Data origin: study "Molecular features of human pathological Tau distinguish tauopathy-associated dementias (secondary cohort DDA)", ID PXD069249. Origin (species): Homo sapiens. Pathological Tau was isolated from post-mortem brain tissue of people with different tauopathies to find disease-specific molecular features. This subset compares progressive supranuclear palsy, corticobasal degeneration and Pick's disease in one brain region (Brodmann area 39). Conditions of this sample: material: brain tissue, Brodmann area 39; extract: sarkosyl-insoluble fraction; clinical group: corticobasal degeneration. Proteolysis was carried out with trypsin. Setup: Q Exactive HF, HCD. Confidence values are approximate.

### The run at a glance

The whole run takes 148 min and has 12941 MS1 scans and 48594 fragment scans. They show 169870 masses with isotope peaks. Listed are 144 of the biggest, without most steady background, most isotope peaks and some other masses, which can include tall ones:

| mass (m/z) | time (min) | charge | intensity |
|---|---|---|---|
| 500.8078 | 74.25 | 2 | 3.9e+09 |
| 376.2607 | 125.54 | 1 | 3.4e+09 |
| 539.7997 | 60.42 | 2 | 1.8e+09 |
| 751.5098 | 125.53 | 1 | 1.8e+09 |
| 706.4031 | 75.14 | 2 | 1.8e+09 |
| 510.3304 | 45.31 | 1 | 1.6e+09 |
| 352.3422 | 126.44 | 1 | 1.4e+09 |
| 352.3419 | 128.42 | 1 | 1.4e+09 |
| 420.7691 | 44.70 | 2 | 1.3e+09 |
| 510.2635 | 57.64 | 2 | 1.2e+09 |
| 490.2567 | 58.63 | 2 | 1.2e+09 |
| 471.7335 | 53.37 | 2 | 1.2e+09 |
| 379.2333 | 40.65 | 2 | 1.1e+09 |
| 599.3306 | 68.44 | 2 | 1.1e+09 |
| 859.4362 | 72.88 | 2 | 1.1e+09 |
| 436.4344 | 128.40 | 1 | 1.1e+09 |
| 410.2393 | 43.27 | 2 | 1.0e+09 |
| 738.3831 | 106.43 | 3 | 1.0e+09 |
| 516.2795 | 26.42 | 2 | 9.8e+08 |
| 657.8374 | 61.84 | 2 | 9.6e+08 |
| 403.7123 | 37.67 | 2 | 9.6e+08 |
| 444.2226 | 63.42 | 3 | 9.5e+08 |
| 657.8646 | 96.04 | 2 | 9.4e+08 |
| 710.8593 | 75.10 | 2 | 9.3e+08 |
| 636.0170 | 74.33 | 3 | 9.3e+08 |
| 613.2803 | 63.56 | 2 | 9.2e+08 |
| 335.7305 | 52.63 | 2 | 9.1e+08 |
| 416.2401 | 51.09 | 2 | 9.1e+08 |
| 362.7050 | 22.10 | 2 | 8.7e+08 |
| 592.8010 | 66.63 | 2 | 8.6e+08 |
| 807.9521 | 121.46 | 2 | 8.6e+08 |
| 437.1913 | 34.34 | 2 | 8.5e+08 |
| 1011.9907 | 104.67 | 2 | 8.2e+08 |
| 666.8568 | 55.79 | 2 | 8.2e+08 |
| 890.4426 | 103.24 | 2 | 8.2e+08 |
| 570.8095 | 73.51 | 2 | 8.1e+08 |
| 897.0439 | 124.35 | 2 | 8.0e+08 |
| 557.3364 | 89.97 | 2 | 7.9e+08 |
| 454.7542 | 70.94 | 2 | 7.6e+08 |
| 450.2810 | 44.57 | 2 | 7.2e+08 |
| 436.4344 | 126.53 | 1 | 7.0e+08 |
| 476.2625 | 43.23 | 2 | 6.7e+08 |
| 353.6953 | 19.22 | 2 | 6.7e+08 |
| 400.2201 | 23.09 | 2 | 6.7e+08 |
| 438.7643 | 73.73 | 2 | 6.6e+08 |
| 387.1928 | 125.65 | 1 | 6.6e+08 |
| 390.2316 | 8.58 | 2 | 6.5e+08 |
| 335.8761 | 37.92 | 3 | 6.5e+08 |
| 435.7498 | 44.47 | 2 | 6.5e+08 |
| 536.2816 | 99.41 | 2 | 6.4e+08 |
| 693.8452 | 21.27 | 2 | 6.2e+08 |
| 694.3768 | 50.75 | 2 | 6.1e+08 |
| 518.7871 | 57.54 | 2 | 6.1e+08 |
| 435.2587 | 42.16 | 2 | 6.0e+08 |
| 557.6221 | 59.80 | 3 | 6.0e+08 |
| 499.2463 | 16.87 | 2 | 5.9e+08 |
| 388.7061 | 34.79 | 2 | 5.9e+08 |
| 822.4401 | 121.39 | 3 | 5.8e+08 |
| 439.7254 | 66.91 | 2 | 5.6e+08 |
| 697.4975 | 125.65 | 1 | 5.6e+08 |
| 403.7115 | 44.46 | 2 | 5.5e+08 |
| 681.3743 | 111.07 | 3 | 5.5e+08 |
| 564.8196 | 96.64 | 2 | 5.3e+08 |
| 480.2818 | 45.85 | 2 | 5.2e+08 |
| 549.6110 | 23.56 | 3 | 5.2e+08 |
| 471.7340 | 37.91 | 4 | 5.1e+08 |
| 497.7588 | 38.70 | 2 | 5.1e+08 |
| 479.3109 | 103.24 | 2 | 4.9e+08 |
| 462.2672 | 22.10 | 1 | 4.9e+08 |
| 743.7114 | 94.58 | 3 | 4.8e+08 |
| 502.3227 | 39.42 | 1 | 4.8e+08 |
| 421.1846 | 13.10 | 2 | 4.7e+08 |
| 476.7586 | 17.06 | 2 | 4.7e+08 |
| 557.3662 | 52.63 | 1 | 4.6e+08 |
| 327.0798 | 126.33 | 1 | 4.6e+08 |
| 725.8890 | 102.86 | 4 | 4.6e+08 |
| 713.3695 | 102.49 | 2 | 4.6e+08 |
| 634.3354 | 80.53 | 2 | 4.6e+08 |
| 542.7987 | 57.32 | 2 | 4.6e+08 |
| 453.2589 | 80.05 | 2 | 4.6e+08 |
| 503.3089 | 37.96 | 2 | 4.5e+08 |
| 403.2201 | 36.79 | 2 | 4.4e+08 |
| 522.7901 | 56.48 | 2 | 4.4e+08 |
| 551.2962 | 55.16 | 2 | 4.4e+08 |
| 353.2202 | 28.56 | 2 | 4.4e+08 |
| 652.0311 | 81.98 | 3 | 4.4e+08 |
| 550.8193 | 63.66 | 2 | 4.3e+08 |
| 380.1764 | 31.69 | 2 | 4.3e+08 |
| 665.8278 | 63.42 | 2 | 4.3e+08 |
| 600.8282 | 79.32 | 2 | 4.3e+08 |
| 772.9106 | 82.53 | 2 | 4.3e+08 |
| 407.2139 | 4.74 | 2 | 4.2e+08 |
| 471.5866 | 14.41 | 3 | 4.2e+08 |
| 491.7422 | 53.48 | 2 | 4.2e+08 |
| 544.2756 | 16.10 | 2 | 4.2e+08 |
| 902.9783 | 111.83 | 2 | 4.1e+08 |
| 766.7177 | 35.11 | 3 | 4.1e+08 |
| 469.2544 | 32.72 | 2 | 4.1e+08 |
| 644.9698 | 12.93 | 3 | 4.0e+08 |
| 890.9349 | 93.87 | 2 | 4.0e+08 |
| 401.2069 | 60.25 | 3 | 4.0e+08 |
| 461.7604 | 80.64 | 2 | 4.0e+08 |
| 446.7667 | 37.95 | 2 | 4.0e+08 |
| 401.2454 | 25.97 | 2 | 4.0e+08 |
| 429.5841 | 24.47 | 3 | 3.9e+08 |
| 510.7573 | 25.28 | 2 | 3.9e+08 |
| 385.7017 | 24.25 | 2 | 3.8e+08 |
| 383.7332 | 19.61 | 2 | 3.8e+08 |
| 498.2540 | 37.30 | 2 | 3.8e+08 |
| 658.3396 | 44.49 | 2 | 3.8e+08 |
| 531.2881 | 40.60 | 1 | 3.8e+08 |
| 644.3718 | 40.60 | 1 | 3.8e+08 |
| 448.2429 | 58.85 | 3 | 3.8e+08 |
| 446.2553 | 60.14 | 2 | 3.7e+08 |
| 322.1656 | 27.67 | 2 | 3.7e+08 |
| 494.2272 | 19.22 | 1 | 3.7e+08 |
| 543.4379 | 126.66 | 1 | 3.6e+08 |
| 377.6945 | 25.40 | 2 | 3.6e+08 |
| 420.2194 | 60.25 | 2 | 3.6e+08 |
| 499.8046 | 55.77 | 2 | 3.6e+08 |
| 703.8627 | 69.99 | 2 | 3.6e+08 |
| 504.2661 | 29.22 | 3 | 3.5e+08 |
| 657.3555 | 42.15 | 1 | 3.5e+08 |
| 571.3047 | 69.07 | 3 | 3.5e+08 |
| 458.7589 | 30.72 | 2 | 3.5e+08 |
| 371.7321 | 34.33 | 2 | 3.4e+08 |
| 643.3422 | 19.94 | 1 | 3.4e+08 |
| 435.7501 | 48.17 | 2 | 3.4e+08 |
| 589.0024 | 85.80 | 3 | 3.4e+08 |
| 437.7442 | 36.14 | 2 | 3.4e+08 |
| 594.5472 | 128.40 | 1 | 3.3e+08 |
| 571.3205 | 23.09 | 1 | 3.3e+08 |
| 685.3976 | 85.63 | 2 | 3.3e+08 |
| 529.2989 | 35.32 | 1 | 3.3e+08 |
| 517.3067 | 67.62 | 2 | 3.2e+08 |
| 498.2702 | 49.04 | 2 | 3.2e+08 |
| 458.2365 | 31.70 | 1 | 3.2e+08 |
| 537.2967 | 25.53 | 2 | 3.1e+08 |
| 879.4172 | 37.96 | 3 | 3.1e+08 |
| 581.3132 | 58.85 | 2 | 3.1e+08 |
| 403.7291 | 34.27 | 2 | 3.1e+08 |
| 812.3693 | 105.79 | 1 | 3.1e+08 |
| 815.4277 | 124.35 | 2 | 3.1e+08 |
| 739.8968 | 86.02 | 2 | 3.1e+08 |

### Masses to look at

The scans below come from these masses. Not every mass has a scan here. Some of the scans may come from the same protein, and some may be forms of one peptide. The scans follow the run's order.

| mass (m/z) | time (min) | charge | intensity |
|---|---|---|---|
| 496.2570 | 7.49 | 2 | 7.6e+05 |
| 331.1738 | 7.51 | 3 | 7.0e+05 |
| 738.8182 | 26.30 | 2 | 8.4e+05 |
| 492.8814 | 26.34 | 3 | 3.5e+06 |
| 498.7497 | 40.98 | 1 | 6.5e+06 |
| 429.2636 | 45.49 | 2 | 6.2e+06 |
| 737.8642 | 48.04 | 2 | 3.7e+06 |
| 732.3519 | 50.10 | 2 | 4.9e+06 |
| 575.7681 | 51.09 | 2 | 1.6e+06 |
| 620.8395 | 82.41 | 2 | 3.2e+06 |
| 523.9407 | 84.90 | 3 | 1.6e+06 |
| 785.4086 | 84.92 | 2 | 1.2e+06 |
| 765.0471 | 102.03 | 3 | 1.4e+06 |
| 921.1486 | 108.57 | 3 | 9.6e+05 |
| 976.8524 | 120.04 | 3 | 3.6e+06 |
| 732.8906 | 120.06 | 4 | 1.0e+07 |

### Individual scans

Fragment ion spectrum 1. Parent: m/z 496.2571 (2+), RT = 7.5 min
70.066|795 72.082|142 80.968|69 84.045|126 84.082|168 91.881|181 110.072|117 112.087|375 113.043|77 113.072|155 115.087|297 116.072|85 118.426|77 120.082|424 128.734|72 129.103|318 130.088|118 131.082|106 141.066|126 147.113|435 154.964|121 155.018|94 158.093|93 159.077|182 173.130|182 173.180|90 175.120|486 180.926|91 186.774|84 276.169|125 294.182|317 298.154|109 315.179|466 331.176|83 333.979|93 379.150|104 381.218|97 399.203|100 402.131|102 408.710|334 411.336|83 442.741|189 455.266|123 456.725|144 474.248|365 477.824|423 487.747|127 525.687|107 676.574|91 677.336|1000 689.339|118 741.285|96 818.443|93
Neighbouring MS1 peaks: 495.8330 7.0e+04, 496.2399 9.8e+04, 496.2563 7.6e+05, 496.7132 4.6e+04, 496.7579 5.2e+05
Ranking:
* GTRPYNQR (0.75)
Peak annotations: 677.336 is y5; 70.066 is Imm-P; 175.120 is y1; 315.179 is b3; 112.087 is Imm-R-NH3; 408.710 is y6-NH3²⁺; 159.077 is b2; 487.747 is prec-NH3²⁺; 84.045 is Imm-Q-NH3; 141.066 is b2-H2O; 689.339 is b6; 298.154 is b3-NH3; 131.082 is a2; 158.093 is y1-NH3

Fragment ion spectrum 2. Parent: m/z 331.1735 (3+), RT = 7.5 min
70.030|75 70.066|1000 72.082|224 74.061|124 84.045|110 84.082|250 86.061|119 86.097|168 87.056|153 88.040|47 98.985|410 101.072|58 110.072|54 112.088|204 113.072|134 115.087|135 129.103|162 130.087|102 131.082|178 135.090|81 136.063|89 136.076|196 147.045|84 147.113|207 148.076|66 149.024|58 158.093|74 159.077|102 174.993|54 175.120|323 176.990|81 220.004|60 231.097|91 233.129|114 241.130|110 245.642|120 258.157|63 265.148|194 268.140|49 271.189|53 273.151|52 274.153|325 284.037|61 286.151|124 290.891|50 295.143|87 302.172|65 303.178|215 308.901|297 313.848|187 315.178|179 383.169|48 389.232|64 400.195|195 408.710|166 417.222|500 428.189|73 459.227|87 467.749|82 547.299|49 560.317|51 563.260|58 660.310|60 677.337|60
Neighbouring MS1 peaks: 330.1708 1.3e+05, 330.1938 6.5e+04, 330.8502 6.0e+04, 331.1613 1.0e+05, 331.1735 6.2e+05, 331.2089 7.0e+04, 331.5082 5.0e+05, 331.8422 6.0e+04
Ranking:
* GTRPYNQR (0.99)
Peak annotations: 70.066 is Imm-P; 417.222 is y3; 175.120 is y1; 303.178 is y2; 112.088 is Imm-R-NH3; 136.076 is Imm-Y; 400.195 is y3-NH3; 315.178 is b3; 131.082 is a2; 408.710 is y6-NH3²⁺; 87.056 is Imm-N; 74.061 is Imm-T; 286.151 is y2-NH3; 84.045 is Imm-Q-NH3; 159.077 is b2; 467.749 is y7²⁺; 158.093 is b3²⁺; 660.310 is y5-NH3; 677.337 is y5; 563.260 is y4-NH3; 101.072 is Imm-Q

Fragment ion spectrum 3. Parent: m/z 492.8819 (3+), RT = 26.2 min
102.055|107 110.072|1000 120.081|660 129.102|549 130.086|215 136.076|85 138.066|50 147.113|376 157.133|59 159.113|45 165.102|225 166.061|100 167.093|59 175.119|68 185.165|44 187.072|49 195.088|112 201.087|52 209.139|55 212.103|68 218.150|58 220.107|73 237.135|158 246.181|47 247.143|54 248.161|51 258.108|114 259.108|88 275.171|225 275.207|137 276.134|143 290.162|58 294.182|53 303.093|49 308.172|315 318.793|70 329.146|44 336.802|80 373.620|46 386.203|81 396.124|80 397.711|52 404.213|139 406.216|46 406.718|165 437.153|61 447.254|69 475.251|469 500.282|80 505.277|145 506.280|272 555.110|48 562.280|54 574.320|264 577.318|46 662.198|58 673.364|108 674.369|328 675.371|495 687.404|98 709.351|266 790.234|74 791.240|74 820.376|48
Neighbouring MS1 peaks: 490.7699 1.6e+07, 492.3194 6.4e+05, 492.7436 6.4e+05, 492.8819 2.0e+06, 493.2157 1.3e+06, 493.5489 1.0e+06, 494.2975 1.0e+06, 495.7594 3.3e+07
Ranking:
* VHAENGELVAEGAK and an iron(III) ion in place of three protons (+52.911 Da), position not fixed by the fragments (0.90)
Peak annotations: 110.072 is Imm-H; 129.102 is y1-H2O; 475.251 is y5; 147.113 is y1; 308.172 is b3; 574.320 is y6; 275.171 is y3; 130.086 is y1-NH3; 237.135 is b2; 404.213 is y4; 258.108 is int AEG; 102.055 is Imm-E; 687.404 is y7; 386.203 is y4-H2O; 791.240 is b7 13C; 790.234 is b7; 218.150 is y2; 290.162 is b3-H2O; 209.139 is a2; 329.146 is int AEGA

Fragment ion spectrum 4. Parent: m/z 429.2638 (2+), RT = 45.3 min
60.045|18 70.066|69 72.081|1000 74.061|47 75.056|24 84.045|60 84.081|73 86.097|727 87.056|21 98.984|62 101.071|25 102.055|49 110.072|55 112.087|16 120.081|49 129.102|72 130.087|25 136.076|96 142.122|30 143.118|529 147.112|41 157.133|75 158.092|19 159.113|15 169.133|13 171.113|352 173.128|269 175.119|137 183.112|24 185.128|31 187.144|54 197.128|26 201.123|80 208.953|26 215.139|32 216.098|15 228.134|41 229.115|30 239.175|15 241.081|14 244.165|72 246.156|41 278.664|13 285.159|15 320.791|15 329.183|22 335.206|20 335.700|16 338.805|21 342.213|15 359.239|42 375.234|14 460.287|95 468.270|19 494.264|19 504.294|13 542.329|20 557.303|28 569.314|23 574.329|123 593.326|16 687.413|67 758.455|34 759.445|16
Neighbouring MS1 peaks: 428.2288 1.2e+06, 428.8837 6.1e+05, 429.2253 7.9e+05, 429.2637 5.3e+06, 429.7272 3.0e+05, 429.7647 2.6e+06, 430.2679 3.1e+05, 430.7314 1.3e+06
Ranking:
* VALNTLAR (0.99)
Peak annotations: 72.081 is Imm-V; 86.097 is Imm-L/I; 143.118 is a2; 171.113 is b2; 175.119 is y1; 574.329 is y5; 460.287 is y4; 157.133 is int AL-CO; 687.413 is y6; 187.144 is int TL-CO; 74.061 is Imm-T; 359.239 is y3; 228.134 is int LN; 246.156 is y2; 758.455 is y7; 215.139 is int TL; 185.128 is int AL; 557.303 is y5-NH3; 197.128 is int TL-H2O; 329.183 is int LNT; 87.056 is Imm-N; 335.206 is y6-H2O²⁺; 158.092 is y1-NH3; 112.087 is Imm-R-NH3; 335.700 is y6-NH3²⁺; 342.213 is y3-NH3; 216.098 is int NT; 278.664 is y5-H2O²⁺

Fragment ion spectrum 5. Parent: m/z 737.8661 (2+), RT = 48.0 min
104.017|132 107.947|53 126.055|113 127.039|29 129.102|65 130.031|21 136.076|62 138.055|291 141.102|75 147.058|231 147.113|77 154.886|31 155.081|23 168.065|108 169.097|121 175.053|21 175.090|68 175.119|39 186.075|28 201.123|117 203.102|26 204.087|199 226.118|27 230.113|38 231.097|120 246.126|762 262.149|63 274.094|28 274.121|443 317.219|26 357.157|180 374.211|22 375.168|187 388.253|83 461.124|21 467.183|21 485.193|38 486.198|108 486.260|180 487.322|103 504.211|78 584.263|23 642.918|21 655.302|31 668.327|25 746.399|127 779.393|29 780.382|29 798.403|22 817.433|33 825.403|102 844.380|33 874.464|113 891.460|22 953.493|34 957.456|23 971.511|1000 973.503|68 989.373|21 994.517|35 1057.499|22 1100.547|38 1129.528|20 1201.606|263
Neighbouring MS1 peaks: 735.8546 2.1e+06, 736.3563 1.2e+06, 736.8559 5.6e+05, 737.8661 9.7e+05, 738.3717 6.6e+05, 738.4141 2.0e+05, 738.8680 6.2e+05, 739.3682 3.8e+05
Ranking:
* C(+71.04)VTEPGAGSDVAGIK (0.99)
Peak annotations: 971.511 is y11; 246.126 is a2; 274.121 is b2; 1201.606 is y13; 147.058 is a1; 375.168 is b3; 486.260 is y11²⁺; 357.157 is b3-H2O; 746.399 is y8; 231.097 is int TE; 201.123 is int VT; 874.464 is y10; 486.198 is b4-H2O; 487.322 is y5; 388.253 is y4; 504.211 is b4; 147.113 is y1; 129.102 is y1-H2O; 1100.547 is y12; 953.493 is y11-H2O; 817.433 is y9; 226.118 is int PGA; 203.102 is int TE-CO; 317.219 is y3; 155.081 is int PG

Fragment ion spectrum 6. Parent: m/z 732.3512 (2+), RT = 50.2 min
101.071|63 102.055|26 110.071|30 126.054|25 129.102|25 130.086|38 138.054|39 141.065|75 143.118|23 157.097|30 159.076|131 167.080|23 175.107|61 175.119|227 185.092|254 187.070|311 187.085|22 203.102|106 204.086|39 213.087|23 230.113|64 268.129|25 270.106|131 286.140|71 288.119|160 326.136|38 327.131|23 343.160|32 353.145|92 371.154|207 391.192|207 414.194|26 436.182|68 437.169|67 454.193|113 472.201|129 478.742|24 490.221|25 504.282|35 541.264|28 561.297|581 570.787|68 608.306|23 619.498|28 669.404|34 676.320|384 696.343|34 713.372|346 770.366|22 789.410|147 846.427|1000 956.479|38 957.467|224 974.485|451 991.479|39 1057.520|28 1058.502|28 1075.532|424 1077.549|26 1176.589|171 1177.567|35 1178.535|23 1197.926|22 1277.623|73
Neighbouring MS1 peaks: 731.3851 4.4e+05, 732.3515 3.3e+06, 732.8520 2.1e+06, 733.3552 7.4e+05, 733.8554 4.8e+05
Ranking:
* WLGKGMDDGSLER (0.90)
Peak annotations: 561.297 is y5; 676.320 is y6; 175.119 is y1; 472.201 is b9-NH3²⁺; 1277.623 is y12; 504.282 is y4; 102.055 is Imm-E; 770.366 is b7-H2O

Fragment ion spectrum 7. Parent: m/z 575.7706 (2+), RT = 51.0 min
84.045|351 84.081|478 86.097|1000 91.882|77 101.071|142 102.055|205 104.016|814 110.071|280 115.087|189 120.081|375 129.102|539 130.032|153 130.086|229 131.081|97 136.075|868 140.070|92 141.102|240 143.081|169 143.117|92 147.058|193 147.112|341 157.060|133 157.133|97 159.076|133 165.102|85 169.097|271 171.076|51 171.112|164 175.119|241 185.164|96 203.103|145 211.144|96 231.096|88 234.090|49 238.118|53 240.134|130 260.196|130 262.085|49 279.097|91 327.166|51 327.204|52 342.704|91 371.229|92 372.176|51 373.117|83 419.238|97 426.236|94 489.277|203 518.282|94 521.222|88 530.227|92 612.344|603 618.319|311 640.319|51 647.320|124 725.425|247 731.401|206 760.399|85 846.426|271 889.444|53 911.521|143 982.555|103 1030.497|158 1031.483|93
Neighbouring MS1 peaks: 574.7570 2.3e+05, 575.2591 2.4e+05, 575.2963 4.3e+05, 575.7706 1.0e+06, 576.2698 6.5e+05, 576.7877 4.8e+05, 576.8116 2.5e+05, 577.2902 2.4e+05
Ranking:
* C(+71.04)SELEEELK (0.99)
Peak annotations: 86.097 is Imm-L/I; 129.102 is y1-H2O; 84.081 is Imm-K-NH3; 84.045 is Imm-E-H2O; 147.112 is y1; 130.086 is y1-NH3; 102.055 is Imm-E; 147.058 is a1; 260.196 is y2; 647.320 is y5; 518.282 is y4; 371.229 is y3-H2O; 760.399 is y6; 373.117 is b3-H2O; 889.444 is y7; 372.176 is int ELE; 234.090 is a2; 262.085 is b2
Probable co-eluting peptide: APASVLPAATPR (2+, m/z 575.83): 169.097 is b2; 175.119 is y1; 240.134 is b3; 327.166 is b4; 426.236 is b5; 612.344 is y6; 725.425 is y7; 911.521 is y9

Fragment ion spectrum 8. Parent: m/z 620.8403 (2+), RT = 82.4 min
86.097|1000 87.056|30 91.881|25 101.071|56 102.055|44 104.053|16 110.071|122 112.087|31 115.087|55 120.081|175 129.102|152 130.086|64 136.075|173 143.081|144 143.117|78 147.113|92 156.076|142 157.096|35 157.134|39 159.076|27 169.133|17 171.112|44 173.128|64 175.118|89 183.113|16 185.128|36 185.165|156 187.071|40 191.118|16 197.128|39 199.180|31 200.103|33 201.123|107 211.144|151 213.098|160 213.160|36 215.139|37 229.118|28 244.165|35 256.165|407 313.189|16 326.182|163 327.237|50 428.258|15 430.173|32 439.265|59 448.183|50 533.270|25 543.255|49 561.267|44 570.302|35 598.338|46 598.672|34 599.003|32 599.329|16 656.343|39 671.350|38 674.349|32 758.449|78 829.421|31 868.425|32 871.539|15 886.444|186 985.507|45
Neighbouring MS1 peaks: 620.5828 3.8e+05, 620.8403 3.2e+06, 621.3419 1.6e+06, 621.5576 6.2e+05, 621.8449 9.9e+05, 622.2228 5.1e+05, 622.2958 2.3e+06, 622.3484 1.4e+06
Ranking:
* AALVGGTTMIIGH (0.99)
Peak annotations: 86.097 is Imm-L/I; 256.165 is b3; 886.444 is y9; 326.182 is y3; 213.098 is y2; 185.165 is int LV-CO; 129.102 is int VG-CO; 143.081 is b2; 156.076 is y1; 110.071 is Imm-H; 143.117 is int IG-CO; 439.265 is y4; 115.087 is a2; 985.507 is y10; 171.112 is int IG; 157.134 is int AL-CO; 671.350 is y6; 213.160 is int LV; 185.128 is int AL; 570.302 is y5; 157.096 is int VG; 868.425 is y9-H2O; 829.421 is y8; 159.076 is int GT; 104.053 is Imm-M

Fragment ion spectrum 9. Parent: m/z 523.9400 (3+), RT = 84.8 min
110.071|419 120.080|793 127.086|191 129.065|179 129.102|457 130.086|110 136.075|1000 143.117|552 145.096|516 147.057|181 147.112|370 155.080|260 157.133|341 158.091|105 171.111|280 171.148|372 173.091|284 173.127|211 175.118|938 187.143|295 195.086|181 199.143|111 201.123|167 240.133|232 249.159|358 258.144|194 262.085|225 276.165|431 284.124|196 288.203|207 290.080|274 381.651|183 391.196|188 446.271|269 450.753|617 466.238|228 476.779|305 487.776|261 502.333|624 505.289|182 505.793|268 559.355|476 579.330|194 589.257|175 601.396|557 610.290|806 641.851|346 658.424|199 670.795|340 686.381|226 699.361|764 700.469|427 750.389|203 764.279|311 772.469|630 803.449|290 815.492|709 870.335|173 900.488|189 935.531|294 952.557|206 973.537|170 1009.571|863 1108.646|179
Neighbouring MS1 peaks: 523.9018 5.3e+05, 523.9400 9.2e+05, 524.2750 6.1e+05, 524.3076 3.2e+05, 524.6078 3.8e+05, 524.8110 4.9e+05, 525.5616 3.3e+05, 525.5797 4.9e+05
Ranking:
* ATDC(+71.04)VGHDVVTLLR (0.99)
Peak annotations: 175.118 is y1; 1009.571 is y9; 699.361 is y12²⁺; 815.492 is y7; 502.333 is y4; 601.396 is y5; 145.096 is a2; 700.469 is y6; 110.071 is Imm-H; 641.851 is y11²⁺; 476.779 is y8²⁺; 935.531 is y8-NH3; 173.091 is b2; 155.080 is b2-H2O; 288.203 is y2; 952.557 is y8; 505.289 is y9²⁺; 1108.646 is y10; 870.335 is b8; 158.091 is y1-NH3

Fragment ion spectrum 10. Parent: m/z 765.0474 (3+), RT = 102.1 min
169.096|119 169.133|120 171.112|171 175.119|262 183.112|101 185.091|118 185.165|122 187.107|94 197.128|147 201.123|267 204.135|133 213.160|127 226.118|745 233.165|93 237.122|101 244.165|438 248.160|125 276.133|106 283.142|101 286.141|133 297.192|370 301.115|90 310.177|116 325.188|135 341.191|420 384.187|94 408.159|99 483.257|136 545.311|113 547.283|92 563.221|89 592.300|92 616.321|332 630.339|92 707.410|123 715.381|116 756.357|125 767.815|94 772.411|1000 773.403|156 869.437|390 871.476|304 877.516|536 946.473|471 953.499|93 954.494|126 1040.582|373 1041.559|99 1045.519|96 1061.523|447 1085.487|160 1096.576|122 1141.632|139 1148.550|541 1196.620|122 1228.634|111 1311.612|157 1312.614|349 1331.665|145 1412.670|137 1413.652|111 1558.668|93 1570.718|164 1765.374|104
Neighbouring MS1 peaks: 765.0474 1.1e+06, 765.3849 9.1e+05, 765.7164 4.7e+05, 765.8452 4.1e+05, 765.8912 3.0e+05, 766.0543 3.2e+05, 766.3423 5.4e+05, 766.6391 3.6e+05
Ranking: no confident match

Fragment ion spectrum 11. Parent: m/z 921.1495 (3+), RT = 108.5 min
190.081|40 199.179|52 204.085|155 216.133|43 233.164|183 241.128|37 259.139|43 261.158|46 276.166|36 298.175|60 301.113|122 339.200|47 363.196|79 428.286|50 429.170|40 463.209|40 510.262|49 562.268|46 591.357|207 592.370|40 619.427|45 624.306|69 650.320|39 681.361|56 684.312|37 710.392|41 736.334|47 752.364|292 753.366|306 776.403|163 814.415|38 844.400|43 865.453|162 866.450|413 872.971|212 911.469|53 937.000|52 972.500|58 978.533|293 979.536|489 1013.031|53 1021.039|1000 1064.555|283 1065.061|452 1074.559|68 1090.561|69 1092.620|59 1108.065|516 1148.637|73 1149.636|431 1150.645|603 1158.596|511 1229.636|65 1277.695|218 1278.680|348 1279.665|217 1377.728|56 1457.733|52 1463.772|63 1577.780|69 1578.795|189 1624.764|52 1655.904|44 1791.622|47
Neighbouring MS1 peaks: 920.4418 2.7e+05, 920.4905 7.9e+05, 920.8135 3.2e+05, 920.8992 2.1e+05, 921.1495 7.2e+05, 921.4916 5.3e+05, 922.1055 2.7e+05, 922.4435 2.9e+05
Ranking:
* VSTRTSSPAQGAEASVSALRPDLGFVR selected as M+2 (0.90)
Peak annotations: 1021.039 is y20²⁺; 1108.065 is y22²⁺; 1158.596 is y23²⁺; 1065.061 is y21²⁺ 13C; 1278.680 is y25-NH3²⁺; 1064.555 is y21²⁺; 872.971 is y17²⁺; 591.357 is y5; 972.500 is y19²⁺; 937.000 is y18²⁺; 844.400 is b18²⁺

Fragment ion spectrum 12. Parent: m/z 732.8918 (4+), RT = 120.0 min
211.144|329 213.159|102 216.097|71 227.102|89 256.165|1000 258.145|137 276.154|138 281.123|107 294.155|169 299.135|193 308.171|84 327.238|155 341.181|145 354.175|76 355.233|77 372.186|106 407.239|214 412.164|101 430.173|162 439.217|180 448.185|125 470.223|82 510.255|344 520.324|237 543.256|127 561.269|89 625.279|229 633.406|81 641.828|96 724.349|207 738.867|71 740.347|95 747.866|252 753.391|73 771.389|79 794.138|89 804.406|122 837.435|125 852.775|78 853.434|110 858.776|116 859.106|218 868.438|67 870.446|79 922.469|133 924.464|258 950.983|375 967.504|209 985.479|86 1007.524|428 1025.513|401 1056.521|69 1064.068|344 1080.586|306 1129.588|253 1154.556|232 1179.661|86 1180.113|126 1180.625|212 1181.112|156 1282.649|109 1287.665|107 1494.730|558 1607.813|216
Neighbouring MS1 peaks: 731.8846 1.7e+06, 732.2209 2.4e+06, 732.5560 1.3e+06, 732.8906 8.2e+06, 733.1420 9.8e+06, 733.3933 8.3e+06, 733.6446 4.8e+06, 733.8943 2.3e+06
Ranking:
* AALVGGTTMIIGHVLPDKETSLVDAYEK (0.99)
Peak annotations: 256.165 is b3; 1494.730 is y13; 1007.524 is y18²⁺; 1025.513 is y9; 950.983 is y17²⁺; 1064.068 is y19²⁺; 510.255 is y4; 211.144 is int LP; 924.464 is y8; 1129.588 is y20²⁺; 747.866 is y13²⁺; 1154.556 is y10; 625.279 is y5; 859.106 is y24³⁺ 13C; 1607.813 is y14; 407.239 is int IGHV; 724.349 is y6; 439.217 is y3; 294.155 is int GHV; 327.238 is a4; 341.181 is int PDK; 276.154 is y2; 258.145 is y2-H2O; 922.469 is y16²⁺; 1180.113 is y21²⁺; 837.435 is y7; 804.406 is y14²⁺; 858.776 is y24³⁺; 1282.649 is y11; 1287.665 is y24²⁺; 213.159 is int LV; 641.828 is y11²⁺; 308.171 is int IGH; 470.223 is int PDKE; 355.233 is b4; 753.391 is y20³⁺; 216.097 is int GGT; 738.867 is y13-H2O²⁺

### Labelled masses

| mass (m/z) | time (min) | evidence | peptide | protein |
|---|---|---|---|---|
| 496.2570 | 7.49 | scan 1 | GTRPYNQR (uncertain) | PLLP, if the peptide is right |
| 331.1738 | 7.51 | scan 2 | GTRPYNQR | PLLP |
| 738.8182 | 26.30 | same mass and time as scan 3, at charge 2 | VHAENGELVAEGAK with an iron(III) ion in place of three protons (+52.911 Da) (unlocalised) | DPYSL5 |
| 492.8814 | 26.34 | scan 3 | VHAENGELVAEGAK plus an iron(III) ion in place of three protons (+52.911 Da), site not determined | DPYSL5 |
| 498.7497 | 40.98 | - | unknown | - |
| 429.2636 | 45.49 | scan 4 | VALNTLAR | QPRT |
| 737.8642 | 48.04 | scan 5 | C(+71.04)VTEPGAGSDVAGIK | ACADM |
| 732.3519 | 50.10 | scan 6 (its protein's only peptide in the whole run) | WLGKGMDDGSLER | DENND5A (rests on one peptide) |
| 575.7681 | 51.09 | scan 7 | C(+71.04)SELEEELK | TPM3 |
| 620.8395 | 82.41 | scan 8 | AALVGGTTMIIGH | DPYSL5 |
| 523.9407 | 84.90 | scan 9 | ATDC(+71.04)VGHDVVTLLR | HK1 |
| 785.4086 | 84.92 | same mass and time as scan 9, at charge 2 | ATDC(+71.04)VGHDVVTLLR | HK1 |
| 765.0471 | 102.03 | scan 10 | unknown | - |
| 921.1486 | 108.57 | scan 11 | VSTRTSSPAQGAEASVSALRPDLGFVR selected as M+2 | PLLP |
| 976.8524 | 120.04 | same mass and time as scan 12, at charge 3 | AALVGGTTMIIGHVLPDKETSLVDAYEK | DPYSL5 |
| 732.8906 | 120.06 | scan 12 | AALVGGTTMIIGHVLPDKETSLVDAYEK | DPYSL5 |

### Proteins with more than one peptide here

- Scans 2 and 11: 2 peptides of Plasmolipin (PLLP, Q9Y342). These scans cover residues 8-34 and 133-140 of its 182 residues. Scan 1 may belong here too.
- Scans 3, 8 and 12: 3 peptides of Dihydropyrimidinase-related protein 5 (DPYSL5, Q9BPU6). These scans cover residues 88-115 and 190-203 of its 564 residues.